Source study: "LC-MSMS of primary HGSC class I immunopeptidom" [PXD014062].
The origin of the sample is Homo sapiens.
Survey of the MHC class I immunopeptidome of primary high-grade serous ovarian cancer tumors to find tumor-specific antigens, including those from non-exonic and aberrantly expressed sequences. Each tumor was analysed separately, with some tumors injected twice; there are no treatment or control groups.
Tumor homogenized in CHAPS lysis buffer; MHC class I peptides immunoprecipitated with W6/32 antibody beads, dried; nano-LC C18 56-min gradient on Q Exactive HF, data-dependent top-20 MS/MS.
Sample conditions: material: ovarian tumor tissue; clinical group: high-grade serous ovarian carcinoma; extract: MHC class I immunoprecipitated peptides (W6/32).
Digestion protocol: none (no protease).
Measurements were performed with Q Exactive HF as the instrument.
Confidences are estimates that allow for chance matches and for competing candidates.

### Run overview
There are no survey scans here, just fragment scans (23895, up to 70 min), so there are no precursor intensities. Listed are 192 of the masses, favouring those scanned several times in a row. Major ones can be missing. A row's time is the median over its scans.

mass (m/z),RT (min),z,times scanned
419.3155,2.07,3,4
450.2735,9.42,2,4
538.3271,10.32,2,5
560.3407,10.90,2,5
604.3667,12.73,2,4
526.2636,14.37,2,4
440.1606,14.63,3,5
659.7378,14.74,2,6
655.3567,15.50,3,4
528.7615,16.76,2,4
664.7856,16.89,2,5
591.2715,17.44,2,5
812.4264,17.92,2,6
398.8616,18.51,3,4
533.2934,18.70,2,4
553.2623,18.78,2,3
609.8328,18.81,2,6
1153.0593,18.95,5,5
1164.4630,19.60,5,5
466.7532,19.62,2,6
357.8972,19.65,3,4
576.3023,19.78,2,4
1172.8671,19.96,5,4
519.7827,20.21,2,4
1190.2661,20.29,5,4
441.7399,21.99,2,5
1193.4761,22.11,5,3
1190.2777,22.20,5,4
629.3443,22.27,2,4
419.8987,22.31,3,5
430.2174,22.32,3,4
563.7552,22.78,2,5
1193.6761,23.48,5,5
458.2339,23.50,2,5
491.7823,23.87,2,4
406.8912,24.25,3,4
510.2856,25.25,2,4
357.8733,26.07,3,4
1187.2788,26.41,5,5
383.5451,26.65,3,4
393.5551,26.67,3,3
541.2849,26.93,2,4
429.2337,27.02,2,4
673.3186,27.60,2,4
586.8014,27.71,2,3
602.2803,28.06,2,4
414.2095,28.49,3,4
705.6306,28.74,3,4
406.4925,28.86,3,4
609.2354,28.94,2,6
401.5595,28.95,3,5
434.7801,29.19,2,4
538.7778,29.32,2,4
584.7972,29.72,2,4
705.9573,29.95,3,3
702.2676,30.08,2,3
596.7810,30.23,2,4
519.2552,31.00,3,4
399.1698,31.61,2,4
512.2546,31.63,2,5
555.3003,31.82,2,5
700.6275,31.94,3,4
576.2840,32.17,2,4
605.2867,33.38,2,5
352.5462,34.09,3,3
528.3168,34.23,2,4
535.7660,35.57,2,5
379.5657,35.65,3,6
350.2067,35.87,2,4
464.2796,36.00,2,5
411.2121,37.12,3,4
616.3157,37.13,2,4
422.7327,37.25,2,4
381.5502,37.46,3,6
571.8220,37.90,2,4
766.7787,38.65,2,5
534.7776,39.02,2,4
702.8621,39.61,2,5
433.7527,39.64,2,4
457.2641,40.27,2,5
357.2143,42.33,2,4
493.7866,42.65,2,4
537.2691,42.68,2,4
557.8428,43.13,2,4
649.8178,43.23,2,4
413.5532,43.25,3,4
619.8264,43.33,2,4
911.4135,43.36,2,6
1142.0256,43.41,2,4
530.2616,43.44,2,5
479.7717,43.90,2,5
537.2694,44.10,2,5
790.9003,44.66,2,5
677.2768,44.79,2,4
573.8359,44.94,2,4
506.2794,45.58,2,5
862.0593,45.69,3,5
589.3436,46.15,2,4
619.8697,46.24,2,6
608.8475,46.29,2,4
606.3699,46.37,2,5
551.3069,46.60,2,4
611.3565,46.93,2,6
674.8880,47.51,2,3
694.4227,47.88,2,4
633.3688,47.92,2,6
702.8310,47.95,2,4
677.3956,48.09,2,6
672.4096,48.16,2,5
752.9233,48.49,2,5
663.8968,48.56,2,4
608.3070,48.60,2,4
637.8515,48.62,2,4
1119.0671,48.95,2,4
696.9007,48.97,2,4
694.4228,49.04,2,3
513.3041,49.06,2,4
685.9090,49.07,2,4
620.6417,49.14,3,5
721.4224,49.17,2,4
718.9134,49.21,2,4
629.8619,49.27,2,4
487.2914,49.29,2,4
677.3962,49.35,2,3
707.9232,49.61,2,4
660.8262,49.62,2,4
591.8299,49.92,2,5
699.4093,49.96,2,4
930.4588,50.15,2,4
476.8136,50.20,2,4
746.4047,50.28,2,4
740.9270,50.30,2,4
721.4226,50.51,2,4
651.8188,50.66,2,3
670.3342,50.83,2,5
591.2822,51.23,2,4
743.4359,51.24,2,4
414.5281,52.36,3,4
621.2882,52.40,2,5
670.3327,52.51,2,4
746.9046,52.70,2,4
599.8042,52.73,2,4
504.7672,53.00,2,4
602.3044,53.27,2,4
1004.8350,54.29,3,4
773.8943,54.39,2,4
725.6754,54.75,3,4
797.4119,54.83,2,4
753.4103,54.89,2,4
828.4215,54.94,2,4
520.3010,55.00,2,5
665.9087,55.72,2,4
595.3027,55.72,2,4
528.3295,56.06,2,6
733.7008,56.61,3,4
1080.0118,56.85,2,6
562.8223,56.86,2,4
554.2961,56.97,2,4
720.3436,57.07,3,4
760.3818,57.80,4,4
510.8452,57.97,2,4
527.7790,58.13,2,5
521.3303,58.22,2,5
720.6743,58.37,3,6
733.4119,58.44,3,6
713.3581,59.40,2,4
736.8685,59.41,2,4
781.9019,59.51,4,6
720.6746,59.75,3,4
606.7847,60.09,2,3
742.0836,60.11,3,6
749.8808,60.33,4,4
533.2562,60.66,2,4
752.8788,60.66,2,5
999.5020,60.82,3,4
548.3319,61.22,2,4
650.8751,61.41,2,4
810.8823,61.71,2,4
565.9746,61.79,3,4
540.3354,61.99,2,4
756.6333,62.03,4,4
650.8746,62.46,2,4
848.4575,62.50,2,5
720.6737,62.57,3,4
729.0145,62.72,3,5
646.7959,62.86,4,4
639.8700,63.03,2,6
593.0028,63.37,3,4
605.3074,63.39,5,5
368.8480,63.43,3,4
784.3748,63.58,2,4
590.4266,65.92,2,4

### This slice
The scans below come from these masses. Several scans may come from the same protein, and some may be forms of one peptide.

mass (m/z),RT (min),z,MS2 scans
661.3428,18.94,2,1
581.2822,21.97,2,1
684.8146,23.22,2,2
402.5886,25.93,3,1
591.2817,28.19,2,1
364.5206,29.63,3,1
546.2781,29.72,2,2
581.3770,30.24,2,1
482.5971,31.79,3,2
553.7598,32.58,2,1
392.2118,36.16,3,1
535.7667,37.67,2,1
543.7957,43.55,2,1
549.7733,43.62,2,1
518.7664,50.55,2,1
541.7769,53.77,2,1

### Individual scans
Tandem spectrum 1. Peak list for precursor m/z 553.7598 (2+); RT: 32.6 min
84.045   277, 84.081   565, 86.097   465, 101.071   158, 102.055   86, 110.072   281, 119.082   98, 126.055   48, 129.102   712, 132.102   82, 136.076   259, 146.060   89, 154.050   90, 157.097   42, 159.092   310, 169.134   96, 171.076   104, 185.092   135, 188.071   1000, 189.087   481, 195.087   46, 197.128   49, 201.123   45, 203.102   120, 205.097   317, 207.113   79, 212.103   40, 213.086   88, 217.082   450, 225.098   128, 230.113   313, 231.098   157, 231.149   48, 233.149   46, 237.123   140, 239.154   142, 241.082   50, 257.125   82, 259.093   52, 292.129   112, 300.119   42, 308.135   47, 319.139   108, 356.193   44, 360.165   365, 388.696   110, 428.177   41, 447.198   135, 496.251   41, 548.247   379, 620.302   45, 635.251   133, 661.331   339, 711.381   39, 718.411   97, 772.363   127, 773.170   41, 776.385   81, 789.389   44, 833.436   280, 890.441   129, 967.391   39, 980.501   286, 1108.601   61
Peptide: SETQITSHGF
Match confidence: almost certain, 99%
Protein: Arfaptin-1 (ARFIP1, P53367)
Interpreted peaks:
y3+ 360.165
y4+ 447.198
y5+ 548.247
y6+ 661.331
y7+ 789.389
y8+ 890.441
b2+ 217.082
y2-H2O+ 205.097
y7-NH3+ 772.363
b3-H2O+ 300.119
b4-H2O+ 428.177
a2+ 189.087
imm E-H2O 84.045
imm L/I 86.097
imm Q 101.071
imm E 102.055
imm H 110.072

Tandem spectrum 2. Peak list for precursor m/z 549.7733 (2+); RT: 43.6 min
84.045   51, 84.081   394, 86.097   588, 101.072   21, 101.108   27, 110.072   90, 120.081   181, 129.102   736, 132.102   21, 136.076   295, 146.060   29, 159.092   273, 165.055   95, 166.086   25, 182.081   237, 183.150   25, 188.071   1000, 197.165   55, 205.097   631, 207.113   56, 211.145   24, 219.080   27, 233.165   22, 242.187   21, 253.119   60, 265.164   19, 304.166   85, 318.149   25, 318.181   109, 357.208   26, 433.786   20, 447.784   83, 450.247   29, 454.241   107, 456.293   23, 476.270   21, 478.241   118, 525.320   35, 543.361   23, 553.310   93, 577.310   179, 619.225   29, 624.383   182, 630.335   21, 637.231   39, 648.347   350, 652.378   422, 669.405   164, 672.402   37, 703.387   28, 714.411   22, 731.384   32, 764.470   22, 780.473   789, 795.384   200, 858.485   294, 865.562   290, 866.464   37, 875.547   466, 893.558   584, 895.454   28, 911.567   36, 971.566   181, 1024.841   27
Peptide: HSGPVVAM(+15.99)VW
Match confidence: almost certain, 99%
Protein: Nucleoside diphosphate kinase A (NME1, P15531)
Interpreted peaks:
y1+ 205.097
y2+ 304.166
b5+ 478.241
b6+ 577.310
b7+ 648.347
b8+ 795.384
b7-H2O+ 630.335
b8-CH4SO+ 731.384
a5+ 450.247
imm H 110.072
imm W 159.092

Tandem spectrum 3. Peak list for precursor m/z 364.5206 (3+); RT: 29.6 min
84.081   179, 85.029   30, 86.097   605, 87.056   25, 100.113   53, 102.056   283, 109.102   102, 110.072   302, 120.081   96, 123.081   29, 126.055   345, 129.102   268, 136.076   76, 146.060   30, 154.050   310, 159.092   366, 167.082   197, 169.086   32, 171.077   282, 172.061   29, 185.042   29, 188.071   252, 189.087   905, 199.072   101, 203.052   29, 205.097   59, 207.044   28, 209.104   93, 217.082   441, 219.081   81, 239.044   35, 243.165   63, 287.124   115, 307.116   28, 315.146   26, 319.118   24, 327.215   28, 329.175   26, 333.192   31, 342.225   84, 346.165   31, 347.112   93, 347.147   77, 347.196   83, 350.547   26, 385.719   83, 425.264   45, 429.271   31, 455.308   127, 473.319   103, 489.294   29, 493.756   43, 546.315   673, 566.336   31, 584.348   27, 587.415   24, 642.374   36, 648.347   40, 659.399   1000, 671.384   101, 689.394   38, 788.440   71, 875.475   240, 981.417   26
Peptide: SESELGRKW
Match confidence: almost certain, 99%
Protein: MICOS complex subunit MIC10 (MICOS10, Q5TGZ0)
Interpreted peaks:
y1+ 205.097
y2+ 333.192
y3+ 489.294
y4+ 546.315
y5+ 659.399
y6+ 788.440
y7+ 875.475
b2+ 217.082
y5-NH3+ 642.374
y6-H2O++ 385.719
y8-H2O++ 493.756
b2-H2O+ 199.072
a2+ 189.087
int LGR 327.215
int GRK 342.225
int LGRK 455.308
imm K-NH3 84.081
imm L/I 86.097
imm E 102.056
imm W 159.092

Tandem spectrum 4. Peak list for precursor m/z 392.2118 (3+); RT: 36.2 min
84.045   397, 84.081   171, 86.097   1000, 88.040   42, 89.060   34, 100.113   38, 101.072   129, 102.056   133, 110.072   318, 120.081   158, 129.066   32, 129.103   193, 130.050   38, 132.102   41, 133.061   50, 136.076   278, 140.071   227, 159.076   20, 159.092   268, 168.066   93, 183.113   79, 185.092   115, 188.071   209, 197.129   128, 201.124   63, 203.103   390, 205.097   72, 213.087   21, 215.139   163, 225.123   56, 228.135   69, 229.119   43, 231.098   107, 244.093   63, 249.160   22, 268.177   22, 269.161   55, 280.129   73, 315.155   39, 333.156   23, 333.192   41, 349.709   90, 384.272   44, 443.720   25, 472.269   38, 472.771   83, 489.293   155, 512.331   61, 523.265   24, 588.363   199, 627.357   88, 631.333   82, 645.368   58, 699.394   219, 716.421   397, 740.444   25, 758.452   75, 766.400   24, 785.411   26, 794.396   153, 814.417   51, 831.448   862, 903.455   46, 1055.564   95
Peptide: TELDQVRKW
Match confidence: almost certain, 99%
Protein: Eukaryotic translation initiation factor 3 subunit M (EIF3M, Q7L2H7)
Interpreted peaks:
y1+ 205.097
y2+ 333.192
y3+ 489.293
y4+ 588.363
y5+ 716.421
y6+ 831.448
y7++ 472.771
b2+ 231.098
y3-NH3+ 472.269
y5-NH3+ 699.394
y6-NH3+ 814.417
y8-H2O+ 1055.564
b2-H2O+ 213.087
a2+ 203.103
int LD-CO 201.124
int QV 228.135
int LD 229.119
int DQ 244.093
int VRK 384.272
int QVRK 512.331
imm E-H2O 84.045
imm K-NH3 84.081
imm L/I 86.097
imm D 88.040
imm Q 101.072
imm E 102.056
imm W 159.092

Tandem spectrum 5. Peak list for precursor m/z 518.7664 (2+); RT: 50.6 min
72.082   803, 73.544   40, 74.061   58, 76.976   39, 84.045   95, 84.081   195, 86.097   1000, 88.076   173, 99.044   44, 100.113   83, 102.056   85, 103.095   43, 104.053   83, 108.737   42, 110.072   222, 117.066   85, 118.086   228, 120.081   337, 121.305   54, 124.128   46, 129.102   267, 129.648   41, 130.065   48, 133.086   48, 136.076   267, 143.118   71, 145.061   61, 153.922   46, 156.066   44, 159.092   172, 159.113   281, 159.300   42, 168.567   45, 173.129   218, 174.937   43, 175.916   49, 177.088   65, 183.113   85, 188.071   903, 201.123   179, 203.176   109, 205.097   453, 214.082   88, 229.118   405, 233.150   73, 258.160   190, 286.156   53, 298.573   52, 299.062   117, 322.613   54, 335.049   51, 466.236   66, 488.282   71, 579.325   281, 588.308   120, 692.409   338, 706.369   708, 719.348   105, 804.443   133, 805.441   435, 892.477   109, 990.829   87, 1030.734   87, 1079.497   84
Peptide: GSSVTRMLW
Match confidence: almost certain, 99%
Protein: Dual serine/threonine and tyrosine protein kinase (DSTYK, Q6XUX3)
Interpreted peaks:
y1+ 205.097
y5+ 706.369
y6+ 805.441
y7+ 892.477
b2+ 145.061
b6+ 588.308
b7+ 719.348
b3-H2O+ 214.082
a2+ 117.066
imm V 72.082
imm T 74.061
imm L/I 86.097
imm M 104.053
imm W 159.092

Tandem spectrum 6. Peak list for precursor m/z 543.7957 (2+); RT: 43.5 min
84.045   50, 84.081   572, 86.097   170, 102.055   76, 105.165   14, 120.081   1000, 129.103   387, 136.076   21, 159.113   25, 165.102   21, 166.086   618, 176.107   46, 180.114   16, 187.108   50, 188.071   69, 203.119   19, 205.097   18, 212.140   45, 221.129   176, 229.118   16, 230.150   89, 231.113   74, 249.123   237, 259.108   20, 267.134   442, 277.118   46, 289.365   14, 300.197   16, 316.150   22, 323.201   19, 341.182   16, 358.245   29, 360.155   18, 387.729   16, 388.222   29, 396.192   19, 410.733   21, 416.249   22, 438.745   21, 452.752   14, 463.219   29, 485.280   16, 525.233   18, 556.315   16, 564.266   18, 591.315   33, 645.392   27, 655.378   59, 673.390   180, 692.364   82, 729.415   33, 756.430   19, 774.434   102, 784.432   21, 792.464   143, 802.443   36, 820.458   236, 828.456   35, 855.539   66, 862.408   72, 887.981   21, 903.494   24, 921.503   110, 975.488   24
Peptide: KTKSVEFTF
Match confidence: almost certain, 99%
Protein: Leukocyte surface antigen CD47 (CD47, Q08722)
Interpreted peaks:
y1+ 166.086
y2+ 267.134
b2+ 230.150
b3+ 358.245
b6+ 673.390
b7+ 820.458
b7++ 410.733
b8+ 921.503
y2-H2O+ 249.123
y3-H2O+ 396.192
y4-H2O+ 525.233
b2-H2O+ 212.140
b6-H2O+ 655.378
b7-H2O+ 802.443
b8-H2O+ 903.494
a6+ 645.392
a7+ 792.464
int SV-CO 159.113
int SV 187.108
int VE 229.118
int EF-H2O 259.108
int EF 277.118
int SVE 316.150
int TKSV 416.249
int SVEF 463.219
imm E-H2O 84.045
imm K-NH3 84.081
imm E 102.055
imm F 120.081

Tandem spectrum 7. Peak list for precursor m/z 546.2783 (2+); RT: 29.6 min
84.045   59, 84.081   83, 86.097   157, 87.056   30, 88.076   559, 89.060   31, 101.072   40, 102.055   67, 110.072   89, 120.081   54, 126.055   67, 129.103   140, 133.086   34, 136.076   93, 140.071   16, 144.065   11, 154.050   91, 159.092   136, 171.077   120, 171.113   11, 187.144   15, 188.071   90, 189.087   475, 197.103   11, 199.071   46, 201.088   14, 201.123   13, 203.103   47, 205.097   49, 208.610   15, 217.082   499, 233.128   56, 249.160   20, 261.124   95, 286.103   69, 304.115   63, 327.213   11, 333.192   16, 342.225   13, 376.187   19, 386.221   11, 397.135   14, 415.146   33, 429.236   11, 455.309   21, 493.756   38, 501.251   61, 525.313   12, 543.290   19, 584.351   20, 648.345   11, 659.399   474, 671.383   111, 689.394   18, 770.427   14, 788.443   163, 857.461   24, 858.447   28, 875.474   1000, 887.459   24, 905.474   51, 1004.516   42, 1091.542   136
The same neutral mass as scan 3, at another charge and at about the same time. Recurring here: that scan's b2+, y1+, y2+, y5+, y6+ and y7+.
Peptide: SESELGRKW
Match confidence: almost certain, 99%
Protein: MICOS complex subunit MIC10 (MICOS10, Q5TGZ0)
Interpreted peaks:
y1+ 205.097
y2+ 333.192
y5+ 659.399
y6+ 788.443
y7+ 875.474
y8+ 1004.516
b2+ 217.082
b3+ 304.115
b8+ 887.459
y6-H2O+ 770.427
y7-H2O+ 857.461
y7-NH3+ 858.447
y7-H2O++ 429.236
y8-H2O++ 493.756
b2-H2O+ 199.071
b3-H2O+ 286.103
b4-H2O+ 415.146
a2+ 189.087
p+ 1091.542
int LG 171.113
int LGR 327.213
int GRK 342.225
int LGRK 455.309
imm E-H2O 84.045
imm K-NH3 84.081
imm L/I 86.097
imm E 102.055
imm W 159.092

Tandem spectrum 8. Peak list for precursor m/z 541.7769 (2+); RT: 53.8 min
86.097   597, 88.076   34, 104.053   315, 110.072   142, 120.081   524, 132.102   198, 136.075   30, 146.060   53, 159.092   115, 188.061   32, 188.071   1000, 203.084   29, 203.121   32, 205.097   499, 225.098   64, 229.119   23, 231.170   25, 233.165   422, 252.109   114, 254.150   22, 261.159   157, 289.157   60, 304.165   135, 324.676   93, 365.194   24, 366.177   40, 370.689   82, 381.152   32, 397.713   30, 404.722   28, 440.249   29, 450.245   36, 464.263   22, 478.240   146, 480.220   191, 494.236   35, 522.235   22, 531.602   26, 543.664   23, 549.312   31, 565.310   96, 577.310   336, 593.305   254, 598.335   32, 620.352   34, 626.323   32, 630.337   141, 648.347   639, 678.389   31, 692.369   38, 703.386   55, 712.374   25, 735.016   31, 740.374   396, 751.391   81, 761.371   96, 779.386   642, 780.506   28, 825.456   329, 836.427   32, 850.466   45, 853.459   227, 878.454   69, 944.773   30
Against scan 2, this peptide measures about 15.99 Da lighter. The peaks in common include that scan's b5+, b6+, b7+, y1+ and y2+. Moved by the same mass: scan 2's b8+ to 779.386.
Peptide: HSGPVVAMVW
Match confidence: almost certain, 99%
Protein: Nucleoside diphosphate kinase A (NME1, P15531)
Interpreted peaks:
y1+ 205.097
y2+ 304.165
b2+ 225.098
b5+ 478.240
b6+ 577.310
b6++ 289.157
b7+ 648.347
b7++ 324.676
b8+ 779.386
b9+ 878.454
b7-H2O+ 630.337
b8-H2O+ 761.371
a5+ 450.245
a6+ 549.312
a7+ 620.352
a8+ 751.391
int GPV 254.150
imm M 104.053
imm H 110.072
imm W 159.092

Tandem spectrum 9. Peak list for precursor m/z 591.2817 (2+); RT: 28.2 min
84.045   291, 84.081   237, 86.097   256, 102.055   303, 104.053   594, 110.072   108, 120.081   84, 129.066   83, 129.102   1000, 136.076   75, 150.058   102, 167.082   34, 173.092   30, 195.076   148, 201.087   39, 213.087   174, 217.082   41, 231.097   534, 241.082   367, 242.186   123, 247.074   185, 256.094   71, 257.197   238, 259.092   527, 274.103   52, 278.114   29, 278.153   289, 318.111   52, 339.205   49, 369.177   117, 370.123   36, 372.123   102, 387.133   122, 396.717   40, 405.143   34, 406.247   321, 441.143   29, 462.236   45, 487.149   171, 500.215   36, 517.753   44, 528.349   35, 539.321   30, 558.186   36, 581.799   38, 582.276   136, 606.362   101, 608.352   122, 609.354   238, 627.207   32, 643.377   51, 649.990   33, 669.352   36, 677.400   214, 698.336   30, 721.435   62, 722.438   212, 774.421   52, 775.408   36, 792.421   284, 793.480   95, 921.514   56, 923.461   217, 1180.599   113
Peptide: EEMDASIKKM
Match confidence: almost certain, 99%
Protein: Spermatogenesis-associated serine-rich protein 2 (SPATS2, Q86XZ4)
Interpreted peaks:
y1+ 150.058
y2+ 278.153
y3+ 406.247
y5+ 606.362
y6+ 677.400
y6++ 339.205
y7+ 792.421
y7++ 396.717
y8+ 923.461
y8++ 462.236
b2+ 259.092
y7-H2O+ 774.421
y7-NH3+ 775.408
y9-H2O++ 517.753
b2-H2O+ 241.082
b3-H2O+ 372.123
b4-H2O+ 487.149
b5-H2O+ 558.186
a1+ 102.055
a2+ 231.097
p-H2O++ 582.276
int IK 242.186
int MD 247.074
int DAS-H2O 256.094
int KK 257.197
int DAS 274.103
int MDA 318.111
int MDAS 405.143
imm E-H2O 84.045
imm K-NH3 84.081
imm L/I 86.097
imm M 104.053

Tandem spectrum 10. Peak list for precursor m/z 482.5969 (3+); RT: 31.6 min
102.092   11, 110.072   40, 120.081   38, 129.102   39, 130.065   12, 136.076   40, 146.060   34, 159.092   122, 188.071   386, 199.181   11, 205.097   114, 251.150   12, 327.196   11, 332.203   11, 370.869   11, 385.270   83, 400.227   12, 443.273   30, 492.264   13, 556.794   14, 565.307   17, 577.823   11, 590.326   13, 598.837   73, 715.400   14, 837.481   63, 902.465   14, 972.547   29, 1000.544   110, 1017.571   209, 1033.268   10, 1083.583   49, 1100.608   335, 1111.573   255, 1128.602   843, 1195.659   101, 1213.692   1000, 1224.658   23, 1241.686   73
Peptide: RASKTHRYQIW
Match confidence: almost certain, 98%
Protein: Complement factor I (CFI, P05156)
Interpreted peaks:
y1+ 205.097
y6+ 902.465
b4+ 443.273
b7+ 837.481
b8+ 1000.544
b9+ 1128.602
b10+ 1241.686
b8-NH3++ 492.264
b9-NH3+ 1111.573
b10-NH3+ 1224.658
a8+ 972.547
a9+ 1100.608
a10+ 1213.692
imm H 110.072
imm Y 136.076
imm W 159.092

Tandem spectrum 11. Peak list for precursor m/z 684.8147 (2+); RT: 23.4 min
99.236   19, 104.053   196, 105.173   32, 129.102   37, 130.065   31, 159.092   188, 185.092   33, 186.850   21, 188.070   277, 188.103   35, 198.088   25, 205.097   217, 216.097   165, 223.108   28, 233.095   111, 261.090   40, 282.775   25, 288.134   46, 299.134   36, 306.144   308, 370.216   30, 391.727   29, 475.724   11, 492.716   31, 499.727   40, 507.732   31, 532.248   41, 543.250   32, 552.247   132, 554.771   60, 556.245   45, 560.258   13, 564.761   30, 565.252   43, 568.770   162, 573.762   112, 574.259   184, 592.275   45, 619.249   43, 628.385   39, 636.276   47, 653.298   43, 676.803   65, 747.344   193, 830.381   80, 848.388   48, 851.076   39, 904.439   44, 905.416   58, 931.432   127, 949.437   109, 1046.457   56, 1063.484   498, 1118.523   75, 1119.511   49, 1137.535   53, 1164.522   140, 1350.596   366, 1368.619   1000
Peptide: MEDRSKTTNTW
Match confidence: almost certain, 99%
Protein: Fas apoptotic inhibitory molecule 1 (FAIM, Q9NVQ4)
Interpreted peaks:
y1+ 205.097
y2+ 306.144
y9++ 554.771
b2+ 261.090
b5+ 619.249
b6+ 747.344
b7+ 848.388
b8+ 949.437
b9+ 1063.484
b9++ 532.248
b10+ 1164.522
y2-H2O+ 288.134
b7-H2O+ 830.381
b8-H2O+ 931.432
b9-NH3+ 1046.457
b10-H2O++ 573.762
b10-NH3++ 574.259
a2+ 233.095
p+ 1368.619
int TN-CO 188.103
int TN-H2O 198.088
int TN 216.097
imm M 104.053
imm W 159.092

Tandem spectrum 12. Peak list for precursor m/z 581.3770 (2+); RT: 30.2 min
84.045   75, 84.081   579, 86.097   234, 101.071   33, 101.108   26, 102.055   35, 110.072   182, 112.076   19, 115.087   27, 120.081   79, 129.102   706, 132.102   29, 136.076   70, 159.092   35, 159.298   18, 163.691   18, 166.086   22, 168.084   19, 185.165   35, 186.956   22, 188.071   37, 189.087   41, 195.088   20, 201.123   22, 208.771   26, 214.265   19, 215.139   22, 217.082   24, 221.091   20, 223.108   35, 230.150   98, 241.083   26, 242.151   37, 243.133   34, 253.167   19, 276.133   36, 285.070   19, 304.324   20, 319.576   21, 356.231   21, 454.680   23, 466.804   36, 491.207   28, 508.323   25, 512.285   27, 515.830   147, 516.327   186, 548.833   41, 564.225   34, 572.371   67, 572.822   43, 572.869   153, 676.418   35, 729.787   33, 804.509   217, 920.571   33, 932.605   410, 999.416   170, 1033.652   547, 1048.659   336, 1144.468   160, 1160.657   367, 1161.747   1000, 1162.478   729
Peptide: KTKKRIFQI
Match confidence: almost certain, 99%
Protein: 26S proteasome regulatory subunit 4 (PSMC1, P62191)
Interpreted peaks:
y1+ 132.102
y5+ 676.418
y6+ 804.509
y7+ 932.605
y7++ 466.804
y8+ 1033.652
b2+ 230.150
b8++ 515.830
y2-H2O+ 242.151
y2-NH3+ 243.133
y8-H2O++ 508.323
a1+ 101.108
p-H2O++ 572.371
p-NH3++ 572.869
p+ 1161.747
imm Q-NH3 84.045
imm K-NH3 84.081
imm L/I 86.097
imm Q 101.071
imm F 120.081
b8++ 13C 516.327

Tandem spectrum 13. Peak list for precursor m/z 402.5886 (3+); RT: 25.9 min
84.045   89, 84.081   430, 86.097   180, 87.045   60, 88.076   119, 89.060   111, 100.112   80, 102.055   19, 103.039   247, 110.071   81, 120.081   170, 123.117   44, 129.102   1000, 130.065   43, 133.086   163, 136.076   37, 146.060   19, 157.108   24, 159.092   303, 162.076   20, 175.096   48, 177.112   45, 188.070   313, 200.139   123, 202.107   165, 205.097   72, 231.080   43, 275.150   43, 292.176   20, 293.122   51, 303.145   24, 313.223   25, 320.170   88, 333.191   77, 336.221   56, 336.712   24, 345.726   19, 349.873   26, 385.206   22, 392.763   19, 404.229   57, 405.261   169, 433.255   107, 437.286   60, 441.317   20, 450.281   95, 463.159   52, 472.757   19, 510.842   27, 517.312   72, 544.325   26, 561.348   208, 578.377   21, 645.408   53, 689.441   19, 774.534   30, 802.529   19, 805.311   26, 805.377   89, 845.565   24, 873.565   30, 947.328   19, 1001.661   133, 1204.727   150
Peptide: RYIKKLAKW
Match confidence: almost certain, 99%
Protein: Cytosolic non-specific dipeptidase (CNDP2, Q96KP4)
Interpreted peaks:
y1+ 205.097
y2+ 333.191
y3+ 404.229
y4+ 517.312
y5+ 645.408
b2+ 320.170
b3+ 433.255
b4+ 561.348
b5+ 689.441
b6+ 802.529
b7+ 873.565
b7++ 437.286
b8+ 1001.661
b2-NH3+ 303.145
b4-NH3+ 544.325
b5-H2O++ 336.221
b5-NH3++ 336.712
b6-H2O++ 392.763
a2+ 292.176
a3+ 405.261
a6+ 774.534
a7+ 845.565
int KLA 313.223
int KKLA 441.317
imm K-NH3 84.081
imm L/I 86.097
imm Y 136.076
imm W 159.092

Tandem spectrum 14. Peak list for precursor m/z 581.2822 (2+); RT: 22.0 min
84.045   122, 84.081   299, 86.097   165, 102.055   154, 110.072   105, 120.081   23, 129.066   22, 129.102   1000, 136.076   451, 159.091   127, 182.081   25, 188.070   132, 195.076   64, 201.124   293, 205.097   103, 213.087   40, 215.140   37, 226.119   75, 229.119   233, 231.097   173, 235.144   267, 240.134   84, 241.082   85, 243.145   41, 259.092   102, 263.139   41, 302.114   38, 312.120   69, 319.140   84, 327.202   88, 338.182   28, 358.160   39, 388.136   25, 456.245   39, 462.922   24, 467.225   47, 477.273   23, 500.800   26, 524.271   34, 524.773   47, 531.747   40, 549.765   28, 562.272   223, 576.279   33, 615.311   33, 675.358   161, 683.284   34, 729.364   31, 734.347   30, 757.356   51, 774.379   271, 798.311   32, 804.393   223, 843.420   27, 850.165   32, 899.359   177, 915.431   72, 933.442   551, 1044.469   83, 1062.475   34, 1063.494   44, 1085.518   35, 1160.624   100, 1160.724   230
Peptide: VEEEISRHY
Match confidence: almost certain, 99%
Protein: Zinc finger transcription factor Trps1 (TRPS1, Q9UHF7)
Interpreted peaks:
y1+ 182.081
y2+ 319.140
y4+ 562.272
y5+ 675.358
y5++ 338.182
y6+ 804.393
y7+ 933.442
y7++ 467.225
y8+ 1062.475
y8++ 531.747
b2+ 229.119
b3+ 358.160
b7+ 843.420
y7-H2O+ 915.431
y8-H2O+ 1044.469
a2+ 201.124
int EEE 388.136
imm E-H2O 84.045
imm L/I 86.097
imm E 102.055
imm H 110.072
imm Y 136.076

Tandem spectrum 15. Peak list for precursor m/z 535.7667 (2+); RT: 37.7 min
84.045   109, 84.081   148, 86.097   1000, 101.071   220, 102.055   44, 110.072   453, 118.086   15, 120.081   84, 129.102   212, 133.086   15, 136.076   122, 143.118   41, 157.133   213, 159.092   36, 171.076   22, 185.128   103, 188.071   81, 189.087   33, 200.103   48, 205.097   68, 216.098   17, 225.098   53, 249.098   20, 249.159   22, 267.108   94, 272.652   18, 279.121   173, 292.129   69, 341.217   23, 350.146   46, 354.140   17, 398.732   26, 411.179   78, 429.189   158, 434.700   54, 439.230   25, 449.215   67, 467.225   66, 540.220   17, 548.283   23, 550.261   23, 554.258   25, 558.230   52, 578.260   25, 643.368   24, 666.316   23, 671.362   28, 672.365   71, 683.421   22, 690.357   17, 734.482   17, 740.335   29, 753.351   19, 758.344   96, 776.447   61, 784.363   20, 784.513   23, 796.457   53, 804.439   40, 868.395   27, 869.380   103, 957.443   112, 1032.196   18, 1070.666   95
Peptide: IAQSLEHSW
Match confidence: almost certain, 99%
Protein: Death-associated protein kinase 3 (DAPK3, O43293)
Interpreted peaks:
y1+ 205.097
y2+ 292.129
y3+ 429.189
y4+ 558.230
y6+ 758.344
y8+ 957.443
b2+ 185.128
y3-H2O+ 411.179
y4-H2O+ 540.220
y6-H2O+ 740.335
y7-H2O+ 868.395
y7-NH3+ 869.380
y7-H2O++ 434.700
a2+ 157.133
int AQ 200.103
int QS 216.098
int HS 225.098
int EH-H2O 249.098
int EH 267.108
int EHS 354.140
int SLEH 467.225
imm E-H2O 84.045
imm L/I 86.097
imm Q 101.071
imm E 102.055
imm H 110.072
imm W 159.092

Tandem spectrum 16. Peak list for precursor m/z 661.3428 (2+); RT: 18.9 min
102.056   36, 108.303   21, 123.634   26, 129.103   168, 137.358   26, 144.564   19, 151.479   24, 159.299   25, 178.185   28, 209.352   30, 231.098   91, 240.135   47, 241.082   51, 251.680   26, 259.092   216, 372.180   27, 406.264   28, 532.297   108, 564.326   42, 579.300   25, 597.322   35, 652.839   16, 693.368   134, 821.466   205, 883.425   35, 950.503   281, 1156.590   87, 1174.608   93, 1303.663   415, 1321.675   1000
Peptide: EEIEKENKRF
Match confidence: almost certain, 99%
Protein: NEDD4-binding protein 1 (N4BP1, O75113)
Interpreted peaks:
y4+ 564.326
y5+ 693.368
y6+ 821.466
y7+ 950.503
y8++ 532.297
b2+ 259.092
b3+ 372.180
b9+ 1156.590
y9-H2O+ 1174.608
b2-H2O+ 241.082
a1+ 102.056
a2+ 231.098
p+ 1321.675

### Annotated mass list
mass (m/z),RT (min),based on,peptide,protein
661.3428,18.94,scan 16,EEIEKENKRF,N4BP1
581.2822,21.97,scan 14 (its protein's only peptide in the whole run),VEEEISRHY,TRPS1 (rests on one peptide)
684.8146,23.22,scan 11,MEDRSKTTNTW,FAIM
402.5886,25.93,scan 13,RYIKKLAKW,CNDP2
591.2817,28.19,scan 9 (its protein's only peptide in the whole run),EEMDASIKKM,SPATS2 (rests on one peptide)
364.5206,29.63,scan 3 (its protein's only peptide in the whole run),SESELGRKW,MICOS10 (rests on one peptide)
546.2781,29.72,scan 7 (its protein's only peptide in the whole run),SESELGRKW,MICOS10 (rests on one peptide)
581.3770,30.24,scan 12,KTKKRIFQI,PSMC1
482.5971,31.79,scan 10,RASKTHRYQIW,CFI
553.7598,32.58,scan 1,SETQITSHGF,ARFIP1
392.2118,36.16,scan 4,TELDQVRKW,EIF3M
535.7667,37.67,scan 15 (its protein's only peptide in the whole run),IAQSLEHSW,DAPK3 (rests on one peptide)
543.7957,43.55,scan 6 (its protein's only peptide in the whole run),KTKSVEFTF,CD47 (rests on one peptide)
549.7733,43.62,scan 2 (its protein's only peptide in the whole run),HSGPVVAM(+15.99)VW,NME1 (rests on one peptide)
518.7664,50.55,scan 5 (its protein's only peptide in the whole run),GSSVTRMLW,DSTYK (rests on one peptide)
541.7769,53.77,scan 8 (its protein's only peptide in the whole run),HSGPVVAMVW,NME1 (rests on one peptide)